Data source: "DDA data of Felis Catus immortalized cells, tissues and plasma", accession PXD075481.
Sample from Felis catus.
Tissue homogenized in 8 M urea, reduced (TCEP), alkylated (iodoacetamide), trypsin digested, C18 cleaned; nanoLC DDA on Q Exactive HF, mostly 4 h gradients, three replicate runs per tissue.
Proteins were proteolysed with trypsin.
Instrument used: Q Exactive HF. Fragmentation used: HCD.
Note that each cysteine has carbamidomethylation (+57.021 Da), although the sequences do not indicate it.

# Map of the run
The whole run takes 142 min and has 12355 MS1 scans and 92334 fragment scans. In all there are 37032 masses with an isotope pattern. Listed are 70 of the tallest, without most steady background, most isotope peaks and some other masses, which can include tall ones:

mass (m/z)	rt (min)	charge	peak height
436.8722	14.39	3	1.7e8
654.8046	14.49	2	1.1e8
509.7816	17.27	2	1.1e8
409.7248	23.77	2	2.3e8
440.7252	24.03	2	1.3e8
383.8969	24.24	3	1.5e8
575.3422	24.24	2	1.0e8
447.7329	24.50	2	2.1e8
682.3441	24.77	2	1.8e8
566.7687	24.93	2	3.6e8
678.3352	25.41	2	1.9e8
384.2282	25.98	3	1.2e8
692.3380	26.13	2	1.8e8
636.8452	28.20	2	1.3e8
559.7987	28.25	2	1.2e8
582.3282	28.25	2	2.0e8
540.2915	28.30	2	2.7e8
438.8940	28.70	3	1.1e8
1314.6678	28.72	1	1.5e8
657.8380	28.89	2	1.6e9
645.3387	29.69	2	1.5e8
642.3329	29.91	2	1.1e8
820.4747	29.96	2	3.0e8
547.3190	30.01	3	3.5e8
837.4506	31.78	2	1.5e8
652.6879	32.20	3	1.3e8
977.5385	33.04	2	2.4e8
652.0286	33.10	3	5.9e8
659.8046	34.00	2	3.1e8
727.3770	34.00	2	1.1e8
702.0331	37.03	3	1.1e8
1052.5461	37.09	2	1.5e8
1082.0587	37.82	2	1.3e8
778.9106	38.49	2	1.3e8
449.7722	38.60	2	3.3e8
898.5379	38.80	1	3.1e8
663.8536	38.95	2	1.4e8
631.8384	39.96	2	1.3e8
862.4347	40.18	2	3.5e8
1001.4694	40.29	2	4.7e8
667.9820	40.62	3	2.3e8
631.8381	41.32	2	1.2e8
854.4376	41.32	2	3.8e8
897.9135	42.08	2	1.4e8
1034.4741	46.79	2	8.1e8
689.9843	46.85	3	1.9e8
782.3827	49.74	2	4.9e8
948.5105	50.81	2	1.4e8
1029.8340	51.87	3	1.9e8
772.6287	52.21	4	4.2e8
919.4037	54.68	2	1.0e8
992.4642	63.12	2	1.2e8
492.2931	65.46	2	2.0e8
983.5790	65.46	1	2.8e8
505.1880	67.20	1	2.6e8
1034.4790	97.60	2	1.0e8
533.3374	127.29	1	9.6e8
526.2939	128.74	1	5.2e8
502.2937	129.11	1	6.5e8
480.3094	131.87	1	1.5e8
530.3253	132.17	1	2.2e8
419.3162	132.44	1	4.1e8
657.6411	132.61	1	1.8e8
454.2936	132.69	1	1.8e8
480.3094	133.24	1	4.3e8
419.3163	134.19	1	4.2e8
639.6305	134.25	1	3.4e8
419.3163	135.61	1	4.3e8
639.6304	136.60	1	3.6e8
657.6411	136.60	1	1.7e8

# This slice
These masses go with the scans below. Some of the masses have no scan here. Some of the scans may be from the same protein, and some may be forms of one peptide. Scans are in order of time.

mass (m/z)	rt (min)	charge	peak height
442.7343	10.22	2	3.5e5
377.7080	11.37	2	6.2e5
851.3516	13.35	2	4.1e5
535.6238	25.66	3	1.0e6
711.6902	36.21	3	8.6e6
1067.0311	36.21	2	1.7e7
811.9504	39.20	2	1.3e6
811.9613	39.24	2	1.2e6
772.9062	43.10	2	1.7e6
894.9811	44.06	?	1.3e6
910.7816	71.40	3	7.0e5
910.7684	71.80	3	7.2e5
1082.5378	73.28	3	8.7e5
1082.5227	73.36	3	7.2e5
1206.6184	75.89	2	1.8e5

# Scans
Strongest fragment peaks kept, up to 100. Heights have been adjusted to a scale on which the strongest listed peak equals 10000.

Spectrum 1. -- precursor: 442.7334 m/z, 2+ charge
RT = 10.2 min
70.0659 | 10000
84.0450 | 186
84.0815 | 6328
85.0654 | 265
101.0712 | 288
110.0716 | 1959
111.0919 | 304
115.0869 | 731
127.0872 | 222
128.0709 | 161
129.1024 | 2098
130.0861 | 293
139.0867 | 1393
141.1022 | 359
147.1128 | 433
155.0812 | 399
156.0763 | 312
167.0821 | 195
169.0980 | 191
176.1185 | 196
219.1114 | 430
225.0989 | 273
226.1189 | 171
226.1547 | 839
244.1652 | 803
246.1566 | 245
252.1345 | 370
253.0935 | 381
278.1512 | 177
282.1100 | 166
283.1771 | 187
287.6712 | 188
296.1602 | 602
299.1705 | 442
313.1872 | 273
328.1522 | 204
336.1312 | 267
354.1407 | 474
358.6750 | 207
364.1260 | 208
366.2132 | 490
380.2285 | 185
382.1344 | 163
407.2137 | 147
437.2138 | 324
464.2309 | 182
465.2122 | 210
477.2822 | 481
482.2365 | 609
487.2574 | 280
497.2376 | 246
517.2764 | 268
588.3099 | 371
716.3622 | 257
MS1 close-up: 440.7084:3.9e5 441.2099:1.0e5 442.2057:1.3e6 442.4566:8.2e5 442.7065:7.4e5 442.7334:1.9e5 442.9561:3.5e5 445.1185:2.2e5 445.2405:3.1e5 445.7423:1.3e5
Leading candidate: APQAAAEAR (confidence 75%)
Matched peaks: 246.16: y2, 517.28: y5, 588.31: y6, 716.36: y7, 407.21: y8(2+), 169.10: b2, 141.10: a2, 70.07: imm P, 84.05: imm E-H2O, 101.07: imm Q

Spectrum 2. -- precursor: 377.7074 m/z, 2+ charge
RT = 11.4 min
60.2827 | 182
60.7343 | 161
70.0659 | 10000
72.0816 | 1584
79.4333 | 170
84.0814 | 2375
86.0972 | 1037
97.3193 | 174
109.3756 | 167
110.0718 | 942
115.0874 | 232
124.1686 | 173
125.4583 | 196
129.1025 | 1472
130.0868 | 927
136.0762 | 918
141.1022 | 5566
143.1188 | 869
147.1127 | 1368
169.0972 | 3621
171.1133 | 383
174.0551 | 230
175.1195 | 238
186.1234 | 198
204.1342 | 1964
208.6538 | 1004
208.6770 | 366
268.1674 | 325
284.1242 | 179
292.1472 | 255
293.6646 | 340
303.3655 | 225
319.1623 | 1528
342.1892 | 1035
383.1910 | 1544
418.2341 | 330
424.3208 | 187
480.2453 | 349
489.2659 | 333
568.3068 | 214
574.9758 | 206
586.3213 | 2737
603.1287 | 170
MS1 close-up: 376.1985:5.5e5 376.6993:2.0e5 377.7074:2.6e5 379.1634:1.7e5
Leading candidate: APPAVDGK (confidence 99%)
Matched peaks: 147.11: y1, 204.13: y2, 319.16: y3, 418.23: y4, 489.27: y5, 586.32: y6, 293.66: y6(2+), 342.19: y7(2+), 169.10: b2, 129.10: y1-H2O, 130.09: y1-NH3, 186.12: y2-H2O, 568.31: y6-H2O, 141.10: a2, 143.12: internal AV-CO, 171.11: internal AV, 268.17: internal PAV, 383.19: internal PAVD, 480.25: internal PPAVD, 70.07: imm P, 72.08: imm V, 84.08: imm K-NH3

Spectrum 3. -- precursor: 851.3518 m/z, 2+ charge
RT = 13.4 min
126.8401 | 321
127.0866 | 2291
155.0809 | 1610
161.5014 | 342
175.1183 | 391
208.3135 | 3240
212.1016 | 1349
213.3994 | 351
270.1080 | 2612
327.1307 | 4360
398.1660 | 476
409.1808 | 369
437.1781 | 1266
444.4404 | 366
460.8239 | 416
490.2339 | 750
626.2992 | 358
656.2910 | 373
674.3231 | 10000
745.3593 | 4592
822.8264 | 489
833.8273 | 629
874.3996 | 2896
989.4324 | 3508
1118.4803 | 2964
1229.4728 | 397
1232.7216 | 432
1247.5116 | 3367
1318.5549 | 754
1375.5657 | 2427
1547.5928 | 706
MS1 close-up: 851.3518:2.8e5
Leading candidate: GPGDGAEEDEAPSGGSGGR (confidence 99%)
Matched peaks: 175.12: y1, 490.23: y6, 674.32: y8, 745.36: y9, 874.40: y10, 989.43: y11, 1118.48: y12, 1247.51: y13, 1318.55: y14, 1375.57: y15, 1547.59: y17, 822.83: y18(2+), 155.08: b2, 212.10: b3, 327.13: b4, 437.18: b6-H2O, 127.09: a2, 270.11: internal PGD, 398.17: internal PGDGA

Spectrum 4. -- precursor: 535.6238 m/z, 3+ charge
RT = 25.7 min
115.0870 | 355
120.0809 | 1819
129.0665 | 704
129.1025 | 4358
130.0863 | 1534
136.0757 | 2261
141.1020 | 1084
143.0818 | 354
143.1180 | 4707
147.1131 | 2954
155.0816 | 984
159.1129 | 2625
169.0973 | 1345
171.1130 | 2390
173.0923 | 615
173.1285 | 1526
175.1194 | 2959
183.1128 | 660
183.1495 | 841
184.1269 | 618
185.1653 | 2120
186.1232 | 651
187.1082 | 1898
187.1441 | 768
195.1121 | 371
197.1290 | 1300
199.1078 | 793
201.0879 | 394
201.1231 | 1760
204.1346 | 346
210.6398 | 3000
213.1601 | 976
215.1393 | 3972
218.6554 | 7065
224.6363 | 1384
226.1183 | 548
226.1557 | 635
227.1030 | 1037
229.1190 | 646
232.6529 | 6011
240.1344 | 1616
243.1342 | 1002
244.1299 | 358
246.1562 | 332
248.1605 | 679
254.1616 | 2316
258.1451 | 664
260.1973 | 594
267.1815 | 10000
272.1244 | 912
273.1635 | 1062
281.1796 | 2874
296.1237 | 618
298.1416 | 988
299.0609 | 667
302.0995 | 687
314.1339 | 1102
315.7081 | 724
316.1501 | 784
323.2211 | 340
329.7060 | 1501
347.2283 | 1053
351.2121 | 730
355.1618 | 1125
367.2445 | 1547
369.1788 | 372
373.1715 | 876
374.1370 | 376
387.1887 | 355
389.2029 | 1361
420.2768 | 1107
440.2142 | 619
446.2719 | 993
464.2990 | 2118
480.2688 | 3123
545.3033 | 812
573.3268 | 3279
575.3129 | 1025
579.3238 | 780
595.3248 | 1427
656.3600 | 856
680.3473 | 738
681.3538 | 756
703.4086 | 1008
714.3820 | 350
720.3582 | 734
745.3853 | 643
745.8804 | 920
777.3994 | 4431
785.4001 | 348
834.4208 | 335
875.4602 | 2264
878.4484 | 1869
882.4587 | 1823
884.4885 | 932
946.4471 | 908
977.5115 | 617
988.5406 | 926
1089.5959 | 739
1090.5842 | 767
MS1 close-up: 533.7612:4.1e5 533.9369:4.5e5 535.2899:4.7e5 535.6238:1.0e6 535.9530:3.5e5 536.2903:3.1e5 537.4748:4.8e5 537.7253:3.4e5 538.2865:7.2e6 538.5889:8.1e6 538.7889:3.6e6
Leading candidate: AVSVEAAVTPAEPHAR (confidence 98%)
Matched peaks: 175.12: y1, 246.16: y2, 480.27: y4, 680.35: y6, 777.40: y7, 389.20: y7(2+), 878.45: y8, 977.51: y9, 171.11: b2, 258.15: b3, 240.13: b3-H2O, 143.12: a2
Likely co-fragmented peptide: LEGDVTLGDKEVTAR (3+, m/z 534.95): 243.13: b2, 446.27: y4, 575.31: y5, 703.41: y6, 785.40: b8, 875.46: y8, 988.54: y9, 1089.60: y10

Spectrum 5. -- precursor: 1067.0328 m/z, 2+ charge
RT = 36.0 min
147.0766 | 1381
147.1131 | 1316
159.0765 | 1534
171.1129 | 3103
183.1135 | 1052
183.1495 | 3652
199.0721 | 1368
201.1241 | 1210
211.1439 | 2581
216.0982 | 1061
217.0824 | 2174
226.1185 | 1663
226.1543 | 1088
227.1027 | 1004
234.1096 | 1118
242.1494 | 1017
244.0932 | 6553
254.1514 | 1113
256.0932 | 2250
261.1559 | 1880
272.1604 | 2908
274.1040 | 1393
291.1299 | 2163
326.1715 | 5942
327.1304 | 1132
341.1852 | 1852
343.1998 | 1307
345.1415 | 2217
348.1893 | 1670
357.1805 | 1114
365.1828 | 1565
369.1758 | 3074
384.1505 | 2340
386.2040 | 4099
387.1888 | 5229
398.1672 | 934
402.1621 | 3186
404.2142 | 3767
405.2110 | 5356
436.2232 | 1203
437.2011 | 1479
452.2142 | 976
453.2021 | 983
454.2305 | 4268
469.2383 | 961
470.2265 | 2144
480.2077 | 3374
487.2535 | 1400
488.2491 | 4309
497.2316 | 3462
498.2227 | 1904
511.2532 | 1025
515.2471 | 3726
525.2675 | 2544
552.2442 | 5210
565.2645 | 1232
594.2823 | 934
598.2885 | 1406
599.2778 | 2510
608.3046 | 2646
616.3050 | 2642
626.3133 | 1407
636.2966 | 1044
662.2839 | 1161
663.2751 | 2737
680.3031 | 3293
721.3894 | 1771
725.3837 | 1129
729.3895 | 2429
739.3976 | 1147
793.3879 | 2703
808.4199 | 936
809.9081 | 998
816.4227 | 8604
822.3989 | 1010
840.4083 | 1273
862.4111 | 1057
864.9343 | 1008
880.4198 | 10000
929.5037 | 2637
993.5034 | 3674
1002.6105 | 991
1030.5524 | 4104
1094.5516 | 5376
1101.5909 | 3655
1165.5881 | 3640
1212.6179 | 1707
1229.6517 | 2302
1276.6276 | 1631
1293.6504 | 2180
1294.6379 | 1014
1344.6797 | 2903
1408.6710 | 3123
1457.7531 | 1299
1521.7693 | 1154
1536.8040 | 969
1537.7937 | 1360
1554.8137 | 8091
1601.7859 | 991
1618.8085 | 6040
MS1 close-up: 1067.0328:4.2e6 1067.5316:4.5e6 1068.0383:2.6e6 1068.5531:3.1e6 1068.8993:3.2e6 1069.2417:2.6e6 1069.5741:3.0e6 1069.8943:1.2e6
Leading candidate: LGTDQPLDQATISLQM[+15.9949]GSNK (confidence 99%)
Matched peaks: 147.11: y1, 261.16: y2, 348.19: y3, 405.21: y4, 552.24: y5, 680.30: y6, 793.39: y7, 880.42: y8, 993.50: y9, 1094.55: y10, 1165.59: y11, 1293.65: y12, 1408.67: y13, 1521.77: y14, 1618.81: y15, 809.91: y15(2+), 171.11: b2, 272.16: b3, 387.19: b4, 515.25: b5, 725.38: b7, 840.41: b8, 488.25: y5-CH4SO, 616.31: y6-CH4SO, 663.28: y6-NH3, 729.39: y7-CH4SO, 816.42: y8-CH4SO, 862.41: y8-H2O, 929.50: y9-CH4SO, 1030.55: y10-CH4SO, 1101.59: y11-CH4SO, 1229.65: y12-CH4SO, 1276.63: y12-NH3, 1344.68: y13-CH4SO, 1457.75: y14-CH4SO, 1554.81: y15-CH4SO, 1601.79: y15-NH3, 864.93: y16-H2O(2+), 254.15: b3-H2O, 369.18: b4-H2O, 497.23: b5-H2O, 498.22: b5-NH3, 594.28: b6-H2O, 822.40: b8-H2O, 487.25: a5, 256.09: internal GTD-H2O, 274.10: internal GTD, 326.17: internal PLD, 327.13: internal TDQ-H2O, 345.14: internal TDQ, 402.16: internal GTDQ, 454.23: internal DQPL, 525.27: internal PLDQA, 626.31: internal PLDQAT

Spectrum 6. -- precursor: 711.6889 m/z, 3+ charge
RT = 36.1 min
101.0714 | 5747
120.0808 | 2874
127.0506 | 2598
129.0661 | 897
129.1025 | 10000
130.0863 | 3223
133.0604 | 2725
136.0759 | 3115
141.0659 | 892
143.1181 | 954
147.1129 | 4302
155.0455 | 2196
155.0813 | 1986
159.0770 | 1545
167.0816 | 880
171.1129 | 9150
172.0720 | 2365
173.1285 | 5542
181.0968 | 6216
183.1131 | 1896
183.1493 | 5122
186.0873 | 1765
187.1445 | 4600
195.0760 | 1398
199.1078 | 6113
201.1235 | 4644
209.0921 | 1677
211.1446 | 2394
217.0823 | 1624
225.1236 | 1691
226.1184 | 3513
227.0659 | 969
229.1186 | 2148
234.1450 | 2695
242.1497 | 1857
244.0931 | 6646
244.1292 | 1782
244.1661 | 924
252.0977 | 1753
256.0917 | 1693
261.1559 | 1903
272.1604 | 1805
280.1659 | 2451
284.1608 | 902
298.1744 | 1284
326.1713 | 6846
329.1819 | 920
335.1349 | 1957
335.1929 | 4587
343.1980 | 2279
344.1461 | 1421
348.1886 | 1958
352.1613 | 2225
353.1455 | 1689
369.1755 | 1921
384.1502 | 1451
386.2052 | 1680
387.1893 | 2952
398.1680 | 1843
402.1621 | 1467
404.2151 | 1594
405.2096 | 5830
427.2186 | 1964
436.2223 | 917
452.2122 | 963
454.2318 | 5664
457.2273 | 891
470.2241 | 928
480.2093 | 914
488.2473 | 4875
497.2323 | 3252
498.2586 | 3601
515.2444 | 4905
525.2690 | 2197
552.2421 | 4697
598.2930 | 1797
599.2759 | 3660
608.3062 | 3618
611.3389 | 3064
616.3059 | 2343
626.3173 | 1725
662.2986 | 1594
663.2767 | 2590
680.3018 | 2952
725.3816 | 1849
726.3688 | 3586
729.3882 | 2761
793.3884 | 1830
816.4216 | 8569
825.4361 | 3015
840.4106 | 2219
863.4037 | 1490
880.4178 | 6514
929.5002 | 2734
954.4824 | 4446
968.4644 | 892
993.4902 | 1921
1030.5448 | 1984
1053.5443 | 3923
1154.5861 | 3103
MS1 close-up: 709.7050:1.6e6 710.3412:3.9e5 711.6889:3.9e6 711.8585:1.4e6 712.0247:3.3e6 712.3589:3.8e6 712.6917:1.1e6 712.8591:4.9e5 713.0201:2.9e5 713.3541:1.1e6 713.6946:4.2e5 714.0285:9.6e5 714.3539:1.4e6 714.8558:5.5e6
Same neutral mass as scan 5, at another charge and at about the same time. The peaks in common include scan 5's y1, y2, y3, y4, y5, y6, y7 and y8.
Leading candidate: LGTDQPLDQATISLQM[+15.9949]GSNK (confidence 99%)
Matched peaks: 147.11: y1, 261.16: y2, 348.19: y3, 405.21: y4, 552.24: y5, 680.30: y6, 793.39: y7, 880.42: y8, 171.11: b2, 272.16: b3, 387.19: b4, 515.24: b5, 725.38: b7, 840.41: b8, 968.46: b9, 129.10: y1-H2O, 130.09: y1-NH3, 244.13: y2-NH3, 616.31: y6-CH4SO, 662.30: y6-H2O, 663.28: y6-NH3, 729.39: y7-CH4SO, 816.42: y8-CH4SO, 929.50: y9-CH4SO, 488.25: y9-H2O(2+), 369.18: b4-H2O, 497.23: b5-H2O, 143.12: a2, 244.17: a3, 326.17: internal PLD, 329.18: internal SLQ, 402.16: internal GTDQ, 454.23: internal DQPL, 525.27: internal PLDQA, 626.32: internal PLDQAT, 101.07: imm Q
Likely co-fragmented peptide: GNPTVEVDLYTSK (2+, m/z 711.86): 172.07: b2, 234.15: y2, 335.19: y3, 498.26: y4, 611.34: y5, 726.37: y6, 825.44: y7, 954.48: y8, 1053.54: y9

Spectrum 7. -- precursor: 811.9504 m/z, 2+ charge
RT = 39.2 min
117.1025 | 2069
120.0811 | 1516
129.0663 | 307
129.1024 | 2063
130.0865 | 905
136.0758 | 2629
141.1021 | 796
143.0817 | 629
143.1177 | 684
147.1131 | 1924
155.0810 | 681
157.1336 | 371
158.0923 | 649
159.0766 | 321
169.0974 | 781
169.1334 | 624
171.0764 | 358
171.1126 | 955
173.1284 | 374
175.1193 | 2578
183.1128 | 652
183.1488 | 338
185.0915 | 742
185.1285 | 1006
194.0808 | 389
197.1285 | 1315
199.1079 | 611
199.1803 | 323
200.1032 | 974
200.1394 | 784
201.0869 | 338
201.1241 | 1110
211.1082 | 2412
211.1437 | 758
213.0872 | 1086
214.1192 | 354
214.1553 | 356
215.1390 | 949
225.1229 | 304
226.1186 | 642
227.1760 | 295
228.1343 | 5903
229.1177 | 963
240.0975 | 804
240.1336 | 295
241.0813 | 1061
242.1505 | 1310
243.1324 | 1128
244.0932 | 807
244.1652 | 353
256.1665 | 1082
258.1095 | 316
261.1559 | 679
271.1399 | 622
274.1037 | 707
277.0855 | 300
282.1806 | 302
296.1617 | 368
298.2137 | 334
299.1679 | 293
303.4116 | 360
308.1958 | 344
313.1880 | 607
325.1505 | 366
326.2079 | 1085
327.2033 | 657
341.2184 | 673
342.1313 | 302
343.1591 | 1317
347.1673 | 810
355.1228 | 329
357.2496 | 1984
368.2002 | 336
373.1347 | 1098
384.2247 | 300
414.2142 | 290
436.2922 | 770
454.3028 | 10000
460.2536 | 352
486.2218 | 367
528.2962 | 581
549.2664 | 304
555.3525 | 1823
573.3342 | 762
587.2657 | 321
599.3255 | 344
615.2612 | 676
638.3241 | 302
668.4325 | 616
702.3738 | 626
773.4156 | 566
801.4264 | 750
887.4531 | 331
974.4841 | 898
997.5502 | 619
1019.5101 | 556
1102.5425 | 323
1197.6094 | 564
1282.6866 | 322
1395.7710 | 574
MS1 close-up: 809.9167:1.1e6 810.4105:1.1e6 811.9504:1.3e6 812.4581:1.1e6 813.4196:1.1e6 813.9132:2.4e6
Leading candidate: VQLEDQEIITPPLK (confidence 99%)
Matched peaks: 147.11: y1, 357.25: y3, 454.30: y4, 555.35: y5, 668.43: y6, 1282.69: y11, 1395.77: y12, 228.13: b2, 341.22: b3, 129.10: y1-H2O, 130.09: y1-NH3, 436.29: y4-H2O, 211.11: b2-NH3, 200.14: a2, 296.16: internal TPP, 308.20: internal PPL, 355.12: internal EDQ-H2O, 373.13: internal EDQ, 486.22: internal QLED

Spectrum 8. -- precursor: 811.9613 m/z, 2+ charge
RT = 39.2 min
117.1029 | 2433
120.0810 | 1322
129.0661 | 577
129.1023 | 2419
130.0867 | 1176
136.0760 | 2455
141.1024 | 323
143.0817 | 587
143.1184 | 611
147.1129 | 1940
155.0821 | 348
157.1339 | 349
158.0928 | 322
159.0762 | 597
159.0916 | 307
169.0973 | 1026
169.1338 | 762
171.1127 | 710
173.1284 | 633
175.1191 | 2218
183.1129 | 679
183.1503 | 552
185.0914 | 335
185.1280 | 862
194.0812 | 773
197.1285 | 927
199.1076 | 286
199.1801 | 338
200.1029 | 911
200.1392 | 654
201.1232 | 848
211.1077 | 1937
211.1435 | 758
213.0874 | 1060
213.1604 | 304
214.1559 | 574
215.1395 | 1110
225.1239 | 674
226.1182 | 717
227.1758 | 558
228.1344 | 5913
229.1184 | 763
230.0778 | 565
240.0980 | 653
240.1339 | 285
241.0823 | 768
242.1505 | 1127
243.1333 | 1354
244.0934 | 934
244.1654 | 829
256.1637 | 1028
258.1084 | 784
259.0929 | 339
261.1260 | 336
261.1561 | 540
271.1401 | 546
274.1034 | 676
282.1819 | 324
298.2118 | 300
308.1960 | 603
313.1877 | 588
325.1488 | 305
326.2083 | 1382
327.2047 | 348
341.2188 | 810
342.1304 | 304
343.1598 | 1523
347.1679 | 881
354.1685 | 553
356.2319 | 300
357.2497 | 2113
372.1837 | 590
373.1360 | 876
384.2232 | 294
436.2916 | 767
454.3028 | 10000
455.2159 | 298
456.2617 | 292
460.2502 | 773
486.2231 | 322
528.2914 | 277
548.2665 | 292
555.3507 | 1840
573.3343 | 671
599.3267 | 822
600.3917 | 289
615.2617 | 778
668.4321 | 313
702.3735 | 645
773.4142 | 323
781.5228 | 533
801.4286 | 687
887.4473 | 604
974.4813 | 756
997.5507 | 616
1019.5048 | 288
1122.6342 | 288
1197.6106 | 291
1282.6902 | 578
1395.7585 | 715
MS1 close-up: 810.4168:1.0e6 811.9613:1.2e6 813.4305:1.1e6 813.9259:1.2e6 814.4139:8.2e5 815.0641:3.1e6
The same precursor as scan 7 and at about the same time. The peaks in common include scan 7's b2, b3, y1, y3, y4, y5, y6 and y11.
Leading candidate: VQLEDQEIITPPLK (confidence 99%)
Matched peaks: 147.11: y1, 357.25: y3, 454.30: y4, 555.35: y5, 668.43: y6, 781.52: y7, 1282.69: y11, 228.13: b2, 341.22: b3, 129.10: y1-H2O, 130.09: y1-NH3, 436.29: y4-H2O, 211.11: b2-NH3, 200.14: a2, 308.20: internal PPL, 373.14: internal EDQ, 486.22: internal QLED

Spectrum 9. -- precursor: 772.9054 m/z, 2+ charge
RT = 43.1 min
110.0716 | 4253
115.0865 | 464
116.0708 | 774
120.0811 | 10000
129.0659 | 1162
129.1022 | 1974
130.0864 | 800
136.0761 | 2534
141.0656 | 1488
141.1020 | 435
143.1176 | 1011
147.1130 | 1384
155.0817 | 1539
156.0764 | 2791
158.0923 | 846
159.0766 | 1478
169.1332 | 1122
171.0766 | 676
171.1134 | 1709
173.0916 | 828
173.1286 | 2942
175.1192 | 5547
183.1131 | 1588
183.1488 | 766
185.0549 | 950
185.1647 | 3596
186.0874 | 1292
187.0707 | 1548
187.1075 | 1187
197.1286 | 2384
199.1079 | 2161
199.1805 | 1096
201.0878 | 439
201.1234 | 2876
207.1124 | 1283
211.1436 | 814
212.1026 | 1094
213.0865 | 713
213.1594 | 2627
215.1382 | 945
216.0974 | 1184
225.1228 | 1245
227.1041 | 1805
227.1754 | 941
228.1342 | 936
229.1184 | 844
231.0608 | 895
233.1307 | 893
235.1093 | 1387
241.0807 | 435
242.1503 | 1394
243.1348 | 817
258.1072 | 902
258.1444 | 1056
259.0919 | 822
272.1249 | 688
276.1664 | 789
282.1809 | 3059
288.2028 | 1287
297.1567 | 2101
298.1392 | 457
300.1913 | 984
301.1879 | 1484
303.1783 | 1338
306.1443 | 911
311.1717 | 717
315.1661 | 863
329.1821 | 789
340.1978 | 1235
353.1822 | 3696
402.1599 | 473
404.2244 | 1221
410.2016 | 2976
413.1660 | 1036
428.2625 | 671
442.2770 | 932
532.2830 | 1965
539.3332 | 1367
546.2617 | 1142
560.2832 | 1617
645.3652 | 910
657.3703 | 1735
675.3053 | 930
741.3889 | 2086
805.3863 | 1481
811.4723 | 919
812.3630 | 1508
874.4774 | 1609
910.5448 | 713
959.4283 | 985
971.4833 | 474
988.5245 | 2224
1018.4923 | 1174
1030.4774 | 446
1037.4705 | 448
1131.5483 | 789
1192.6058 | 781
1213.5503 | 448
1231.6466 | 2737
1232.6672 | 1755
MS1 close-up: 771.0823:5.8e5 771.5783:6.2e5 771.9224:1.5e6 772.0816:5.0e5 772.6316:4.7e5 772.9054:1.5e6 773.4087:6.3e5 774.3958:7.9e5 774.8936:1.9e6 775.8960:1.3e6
Leading candidate: [-17.0265]-QLQGFNTQLQQTR (confidence 99%)
Matched peaks: 175.12: y1, 276.17: y2, 404.22: y3, 532.28: y4, 645.37: y5, 874.48: y7, 988.52: y8, 1192.61: y10, 225.12: b2, 353.18: b3, 410.20: b4, 158.09: y1-NH3, 971.48: y8-NH3, 207.11: b2-H2O, 197.13: a2, 120.08: imm F

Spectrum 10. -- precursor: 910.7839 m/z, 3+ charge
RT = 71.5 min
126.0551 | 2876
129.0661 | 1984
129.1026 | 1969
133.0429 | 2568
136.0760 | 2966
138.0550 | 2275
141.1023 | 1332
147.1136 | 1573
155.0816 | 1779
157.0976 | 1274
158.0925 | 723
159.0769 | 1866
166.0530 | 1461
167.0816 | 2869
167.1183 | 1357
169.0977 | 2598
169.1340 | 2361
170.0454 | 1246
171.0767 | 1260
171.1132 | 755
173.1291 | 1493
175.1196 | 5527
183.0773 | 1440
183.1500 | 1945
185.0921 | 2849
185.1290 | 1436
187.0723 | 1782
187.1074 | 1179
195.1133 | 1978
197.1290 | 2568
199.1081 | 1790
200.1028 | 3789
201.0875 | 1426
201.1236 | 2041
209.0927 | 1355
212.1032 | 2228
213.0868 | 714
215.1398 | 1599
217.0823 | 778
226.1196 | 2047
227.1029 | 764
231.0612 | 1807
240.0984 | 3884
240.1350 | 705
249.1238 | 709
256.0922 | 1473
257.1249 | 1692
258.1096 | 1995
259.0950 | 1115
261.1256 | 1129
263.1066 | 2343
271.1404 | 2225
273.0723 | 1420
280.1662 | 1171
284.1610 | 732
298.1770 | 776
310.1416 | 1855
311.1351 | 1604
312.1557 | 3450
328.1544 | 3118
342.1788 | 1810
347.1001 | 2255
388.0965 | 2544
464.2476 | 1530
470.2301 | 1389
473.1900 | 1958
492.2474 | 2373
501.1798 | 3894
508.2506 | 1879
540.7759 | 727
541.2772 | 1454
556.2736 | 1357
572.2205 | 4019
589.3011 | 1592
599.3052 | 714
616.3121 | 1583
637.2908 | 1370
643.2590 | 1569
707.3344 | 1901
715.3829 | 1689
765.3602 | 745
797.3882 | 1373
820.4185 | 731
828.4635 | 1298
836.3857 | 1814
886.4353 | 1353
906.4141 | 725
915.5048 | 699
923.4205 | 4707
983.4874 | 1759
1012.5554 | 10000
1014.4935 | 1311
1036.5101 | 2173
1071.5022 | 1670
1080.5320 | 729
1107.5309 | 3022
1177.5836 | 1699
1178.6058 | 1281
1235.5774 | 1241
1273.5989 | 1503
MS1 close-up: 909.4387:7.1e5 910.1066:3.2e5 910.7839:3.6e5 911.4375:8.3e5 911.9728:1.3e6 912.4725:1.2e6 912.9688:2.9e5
Leading candidate: AQAAQAQQLAEGAEQQALSAQEGFER (confidence 99%)
Matched peaks: 175.12: y1, 226.12: y3(2+), 508.25: y4, 637.29: y5, 765.36: y6, 836.39: y7, 923.42: y8, 1036.51: y9, 1107.53: y10, 1235.58: y11, 200.10: b2, 271.14: b3, 342.18: b4, 470.23: b5, 541.28: b6, 797.39: b8, 158.09: y1-NH3, 310.14: y5-H2O(2+), 183.08: b2-NH3, 240.10: internal AEG-H2O, 258.11: internal AEG

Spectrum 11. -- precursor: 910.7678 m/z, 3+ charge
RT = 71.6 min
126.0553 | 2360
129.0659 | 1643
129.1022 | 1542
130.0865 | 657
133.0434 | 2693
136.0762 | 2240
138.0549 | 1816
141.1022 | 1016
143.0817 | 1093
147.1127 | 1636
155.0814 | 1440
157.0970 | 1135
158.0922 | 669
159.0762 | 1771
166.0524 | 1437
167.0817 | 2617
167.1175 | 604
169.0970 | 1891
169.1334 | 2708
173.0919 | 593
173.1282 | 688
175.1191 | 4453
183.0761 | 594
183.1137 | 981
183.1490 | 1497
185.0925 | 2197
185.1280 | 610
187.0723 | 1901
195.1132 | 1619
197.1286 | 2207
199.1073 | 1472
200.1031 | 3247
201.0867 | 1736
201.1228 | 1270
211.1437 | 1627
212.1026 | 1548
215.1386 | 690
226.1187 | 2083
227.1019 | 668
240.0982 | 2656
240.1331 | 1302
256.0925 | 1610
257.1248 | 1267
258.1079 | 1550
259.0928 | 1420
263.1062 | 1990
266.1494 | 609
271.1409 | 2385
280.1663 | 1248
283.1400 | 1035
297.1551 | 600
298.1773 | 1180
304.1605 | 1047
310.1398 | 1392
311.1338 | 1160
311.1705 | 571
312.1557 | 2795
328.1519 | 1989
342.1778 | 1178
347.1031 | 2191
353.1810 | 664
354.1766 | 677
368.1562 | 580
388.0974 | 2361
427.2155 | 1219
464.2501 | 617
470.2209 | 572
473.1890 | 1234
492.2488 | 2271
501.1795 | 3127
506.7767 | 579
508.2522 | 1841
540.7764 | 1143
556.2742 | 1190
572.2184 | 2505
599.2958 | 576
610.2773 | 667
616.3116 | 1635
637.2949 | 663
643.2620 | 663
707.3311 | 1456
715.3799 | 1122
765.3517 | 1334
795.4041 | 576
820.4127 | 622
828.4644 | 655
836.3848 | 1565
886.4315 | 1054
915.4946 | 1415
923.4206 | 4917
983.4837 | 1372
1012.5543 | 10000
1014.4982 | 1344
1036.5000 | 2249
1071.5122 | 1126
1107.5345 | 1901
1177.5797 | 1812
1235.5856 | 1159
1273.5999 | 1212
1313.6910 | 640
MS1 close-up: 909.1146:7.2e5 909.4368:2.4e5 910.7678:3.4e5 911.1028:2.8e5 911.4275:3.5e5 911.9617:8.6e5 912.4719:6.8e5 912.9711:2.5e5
The same precursor as scan 10 and at about the same time. Recurring here: that scan's y4, y5, y6, y7, y8, y9, y10 and y11.
Leading candidate: AQAAQAQQLAEGAEQQALSAQEGFER (confidence 99%)
Matched peaks: 175.12: y1, 304.16: y2, 226.12: y3(2+), 508.25: y4, 637.29: y5, 765.35: y6, 836.38: y7, 923.42: y8, 1036.50: y9, 1107.53: y10, 1235.59: y11, 200.10: b2, 271.14: b3, 342.18: b4, 158.09: y1-NH3, 183.08: b2-NH3, 240.10: internal AEG-H2O, 258.11: internal AEG

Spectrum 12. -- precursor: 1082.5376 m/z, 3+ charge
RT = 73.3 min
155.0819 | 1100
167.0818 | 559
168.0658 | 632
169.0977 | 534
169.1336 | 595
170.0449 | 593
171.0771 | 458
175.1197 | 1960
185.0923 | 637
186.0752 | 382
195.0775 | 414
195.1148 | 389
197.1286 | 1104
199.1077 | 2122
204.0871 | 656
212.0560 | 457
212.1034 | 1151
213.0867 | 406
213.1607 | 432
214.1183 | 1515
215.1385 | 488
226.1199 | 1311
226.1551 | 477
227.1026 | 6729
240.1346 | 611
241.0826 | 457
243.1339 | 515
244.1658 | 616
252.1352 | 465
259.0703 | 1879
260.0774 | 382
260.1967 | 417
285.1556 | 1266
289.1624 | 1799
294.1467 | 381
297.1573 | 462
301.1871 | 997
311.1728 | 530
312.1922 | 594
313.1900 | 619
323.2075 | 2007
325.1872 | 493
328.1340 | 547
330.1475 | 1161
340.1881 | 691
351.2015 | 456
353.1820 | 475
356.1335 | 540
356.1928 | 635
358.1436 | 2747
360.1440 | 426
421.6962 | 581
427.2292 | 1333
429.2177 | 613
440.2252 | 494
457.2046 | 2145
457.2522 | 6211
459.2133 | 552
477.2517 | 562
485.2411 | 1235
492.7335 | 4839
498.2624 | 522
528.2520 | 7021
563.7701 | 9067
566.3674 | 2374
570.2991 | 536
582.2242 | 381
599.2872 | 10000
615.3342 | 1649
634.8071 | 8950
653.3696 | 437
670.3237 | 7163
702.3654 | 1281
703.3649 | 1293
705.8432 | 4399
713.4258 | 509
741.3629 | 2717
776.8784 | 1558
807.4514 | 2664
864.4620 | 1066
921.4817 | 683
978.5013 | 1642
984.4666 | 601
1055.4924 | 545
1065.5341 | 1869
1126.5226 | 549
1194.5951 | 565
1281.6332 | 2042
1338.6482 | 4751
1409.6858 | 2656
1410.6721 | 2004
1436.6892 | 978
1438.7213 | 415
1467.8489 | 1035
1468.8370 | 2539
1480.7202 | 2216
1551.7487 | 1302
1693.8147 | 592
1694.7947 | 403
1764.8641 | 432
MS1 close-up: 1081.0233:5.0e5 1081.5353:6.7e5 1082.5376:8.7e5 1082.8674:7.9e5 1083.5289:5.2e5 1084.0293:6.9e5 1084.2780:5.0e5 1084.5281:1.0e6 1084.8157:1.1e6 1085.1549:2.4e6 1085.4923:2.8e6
Leading candidate: [+42.0106]-M[+15.9949]DRPAAAAAAAAAAAAAAAAAAAGSESGGGPGPVPAGGR (confidence 99%)
Matched peaks: 175.12: y1, 289.16: y3, 457.25: y5, 653.37: y7, 807.45: y9, 864.46: y10, 921.48: y11, 978.50: y12, 1065.53: y13, 1194.60: y14, 1281.63: y15, 1338.65: y16, 1409.69: y17, 1480.72: y18, 1551.75: y19, 1693.81: y21, 1764.86: y22, 421.70: b8(2+), 457.20: b9(2+), 984.47: b10, 492.73: b10(2+), 1055.49: b11, 528.25: b11(2+), 1126.52: b12, 563.77: b12(2+), 599.29: b13(2+), 634.81: b14(2+), 670.32: b15(2+), 1410.67: b16, 705.84: b16(2+), 741.36: b17(2+), 776.88: b18(2+), 1694.79: b20, 440.23: y5-NH3, 241.08: b2-CH4SO, 155.08: internal GP, 169.10: internal PA, 169.13: internal PV-CO, 197.13: internal PV, 212.10: internal GGP, 214.12: internal AAA, 226.12: internal PAG, 240.13: internal PAA, 252.14: internal PGP, 285.16: internal AAAA, 311.17: internal PAAA, 325.19: internal VPAG, 351.20: internal PGPV

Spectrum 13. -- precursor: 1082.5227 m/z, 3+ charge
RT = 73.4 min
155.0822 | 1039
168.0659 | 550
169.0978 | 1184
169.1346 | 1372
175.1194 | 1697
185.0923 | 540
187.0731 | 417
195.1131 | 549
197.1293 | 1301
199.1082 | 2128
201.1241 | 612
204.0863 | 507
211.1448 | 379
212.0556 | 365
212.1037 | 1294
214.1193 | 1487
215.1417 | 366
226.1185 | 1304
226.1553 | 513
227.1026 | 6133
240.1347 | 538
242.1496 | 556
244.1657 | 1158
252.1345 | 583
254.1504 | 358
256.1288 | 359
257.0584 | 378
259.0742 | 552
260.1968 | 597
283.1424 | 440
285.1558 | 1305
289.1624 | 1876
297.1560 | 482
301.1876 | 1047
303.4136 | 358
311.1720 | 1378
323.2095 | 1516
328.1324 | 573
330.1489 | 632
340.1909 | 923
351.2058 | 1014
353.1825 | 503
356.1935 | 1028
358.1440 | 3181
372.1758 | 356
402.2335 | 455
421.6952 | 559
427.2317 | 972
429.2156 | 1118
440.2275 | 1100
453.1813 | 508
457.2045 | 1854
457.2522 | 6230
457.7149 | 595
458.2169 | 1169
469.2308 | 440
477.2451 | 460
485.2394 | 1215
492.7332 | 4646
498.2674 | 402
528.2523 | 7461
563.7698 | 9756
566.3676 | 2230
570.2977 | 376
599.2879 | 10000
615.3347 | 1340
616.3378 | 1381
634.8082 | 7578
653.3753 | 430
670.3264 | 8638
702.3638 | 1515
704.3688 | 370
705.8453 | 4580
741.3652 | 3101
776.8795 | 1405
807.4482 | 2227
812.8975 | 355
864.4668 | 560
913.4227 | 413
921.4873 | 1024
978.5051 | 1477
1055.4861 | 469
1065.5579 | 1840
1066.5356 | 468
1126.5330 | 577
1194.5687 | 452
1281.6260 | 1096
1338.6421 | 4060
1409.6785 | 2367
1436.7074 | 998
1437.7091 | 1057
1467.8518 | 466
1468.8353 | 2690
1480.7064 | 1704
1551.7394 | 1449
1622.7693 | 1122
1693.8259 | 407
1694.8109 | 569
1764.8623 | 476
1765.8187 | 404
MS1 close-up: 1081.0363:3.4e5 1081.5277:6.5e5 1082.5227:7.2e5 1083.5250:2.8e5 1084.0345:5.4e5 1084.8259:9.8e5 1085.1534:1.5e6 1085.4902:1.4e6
Same precursor as scan 12 and at about the same time. Recurring here: that scan's y13, y15, y16, y17, y18, y19, y21 and y22.
Leading candidate: [+42.0106]-M[+15.9949]DRPAAAAAAAAAAAAAAAAAAAGSESGGGPGPVPAGGR (confidence 99%)
Matched peaks: 175.12: y1, 289.16: y3, 457.25: y5, 653.38: y7, 807.45: y9, 864.47: y10, 921.49: y11, 978.51: y12, 1065.56: y13, 1281.63: y15, 1338.64: y16, 1409.68: y17, 1480.71: y18, 1551.74: y19, 1622.77: y20, 1693.83: y21, 1764.86: y22, 421.70: b8(2+), 913.42: b9, 492.73: b10(2+), 1055.49: b11, 528.25: b11(2+), 1126.53: b12, 563.77: b12(2+), 599.29: b13(2+), 634.81: b14(2+), 670.33: b15(2+), 705.85: b16(2+), 741.37: b17(2+), 776.88: b18(2+), 1694.81: b20, 440.23: y5-NH3, 155.08: internal GP, 169.10: internal PA, 169.13: internal PV-CO, 197.13: internal PV, 212.10: internal GGP, 214.12: internal AAA, 226.12: internal PAG, 240.13: internal PAA, 252.13: internal PGP, 254.15: internal GPV, 283.14: internal PAGG, 285.16: internal AAAA, 311.17: internal PAAA, 351.21: internal PGPV

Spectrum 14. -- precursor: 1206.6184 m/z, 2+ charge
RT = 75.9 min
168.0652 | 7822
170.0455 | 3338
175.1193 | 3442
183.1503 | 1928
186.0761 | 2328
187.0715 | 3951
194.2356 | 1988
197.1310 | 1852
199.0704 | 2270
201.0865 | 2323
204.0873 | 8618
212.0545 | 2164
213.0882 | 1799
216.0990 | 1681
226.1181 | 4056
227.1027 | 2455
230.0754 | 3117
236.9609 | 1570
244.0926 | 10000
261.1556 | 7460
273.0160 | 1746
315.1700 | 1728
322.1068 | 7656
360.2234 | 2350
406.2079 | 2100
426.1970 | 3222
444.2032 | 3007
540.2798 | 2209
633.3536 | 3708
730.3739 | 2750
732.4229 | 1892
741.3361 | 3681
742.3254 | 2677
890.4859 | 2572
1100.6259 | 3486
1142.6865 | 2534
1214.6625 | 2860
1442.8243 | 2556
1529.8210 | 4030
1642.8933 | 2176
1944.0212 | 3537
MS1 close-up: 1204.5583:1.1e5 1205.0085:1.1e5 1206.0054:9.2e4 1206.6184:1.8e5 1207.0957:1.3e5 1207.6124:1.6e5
Leading candidate: SSM[+15.9949]M[+15.9949]PGFLSEVNPLSAVSSVVNK (confidence 90%)
Matched peaks: 261.16: y2, 360.22: y3, 633.35: y6, 732.42: y7, 890.49: y9, 1100.63: y11, 1214.66: y12, 1529.82: y15, 1642.89: y16, 1944.02: y19, 322.11: b3

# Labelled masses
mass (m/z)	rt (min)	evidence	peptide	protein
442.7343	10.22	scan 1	APQAAAEAR (uncertain)	CEND1, if the peptide is right
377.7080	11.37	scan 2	APPAVDGK	CEND1
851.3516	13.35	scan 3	GPGDGAEEDEAPSGGSGGR	CEND1
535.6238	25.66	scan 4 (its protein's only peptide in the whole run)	AVSVEAAVTPAEPHAR	TMEM132A (rests on one peptide)
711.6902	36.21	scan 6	LGTDQPLDQATISLQM[+15.9949]GSNK	CNN1
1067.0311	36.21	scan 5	LGTDQPLDQATISLQM[+15.9949]GSNK	CNN1
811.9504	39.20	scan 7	VQLEDQEIITPPLK	PCLO
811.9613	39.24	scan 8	VQLEDQEIITPPLK	PCLO
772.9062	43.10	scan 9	[-17.0265]-QLQGFNTQLQQTR	LAMB3
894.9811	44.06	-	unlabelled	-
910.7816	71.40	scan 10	AQAAQAQQLAEGAEQQALSAQEGFER	LAMB3
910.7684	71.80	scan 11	AQAAQAQQLAEGAEQQALSAQEGFER	LAMB3
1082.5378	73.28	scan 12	[+42.0106]-M[+15.9949]DRPAAAAAAAAAAAAAAAAAAAGSESGGGPGPVPAGGR	MTMR1
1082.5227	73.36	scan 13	[+42.0106]-M[+15.9949]DRPAAAAAAAAAAAAAAAAAAAGSESGGGPGPVPAGGR	MTMR1
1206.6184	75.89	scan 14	SSM[+15.9949]M[+15.9949]PGFLSEVNPLSAVSSVVNK	PCLO

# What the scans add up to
- Scans 2 and 3: 2 peptides of Cell cycle exit and neuronal differentiation 1 (CEND1, A0ABI7W5J5). These scans cover residues 26-33 and 96-114 of its 149 residues. Scan 1 may belong here too.
- Scans 7, 8 and 14: 2 peptides of Piccolo presynaptic cytomatrix protein (PCLO, A0ABI7YPI8). These scans cover residues 153-175 and 808-821 of its 5214 residues.
- Scans 9, 10 and 11: 2 peptides of Laminin subunit beta 3 (LAMB3, A0ABI7W7U6). These scans cover residues 838-850 and 1055-1080 of its 1200 residues.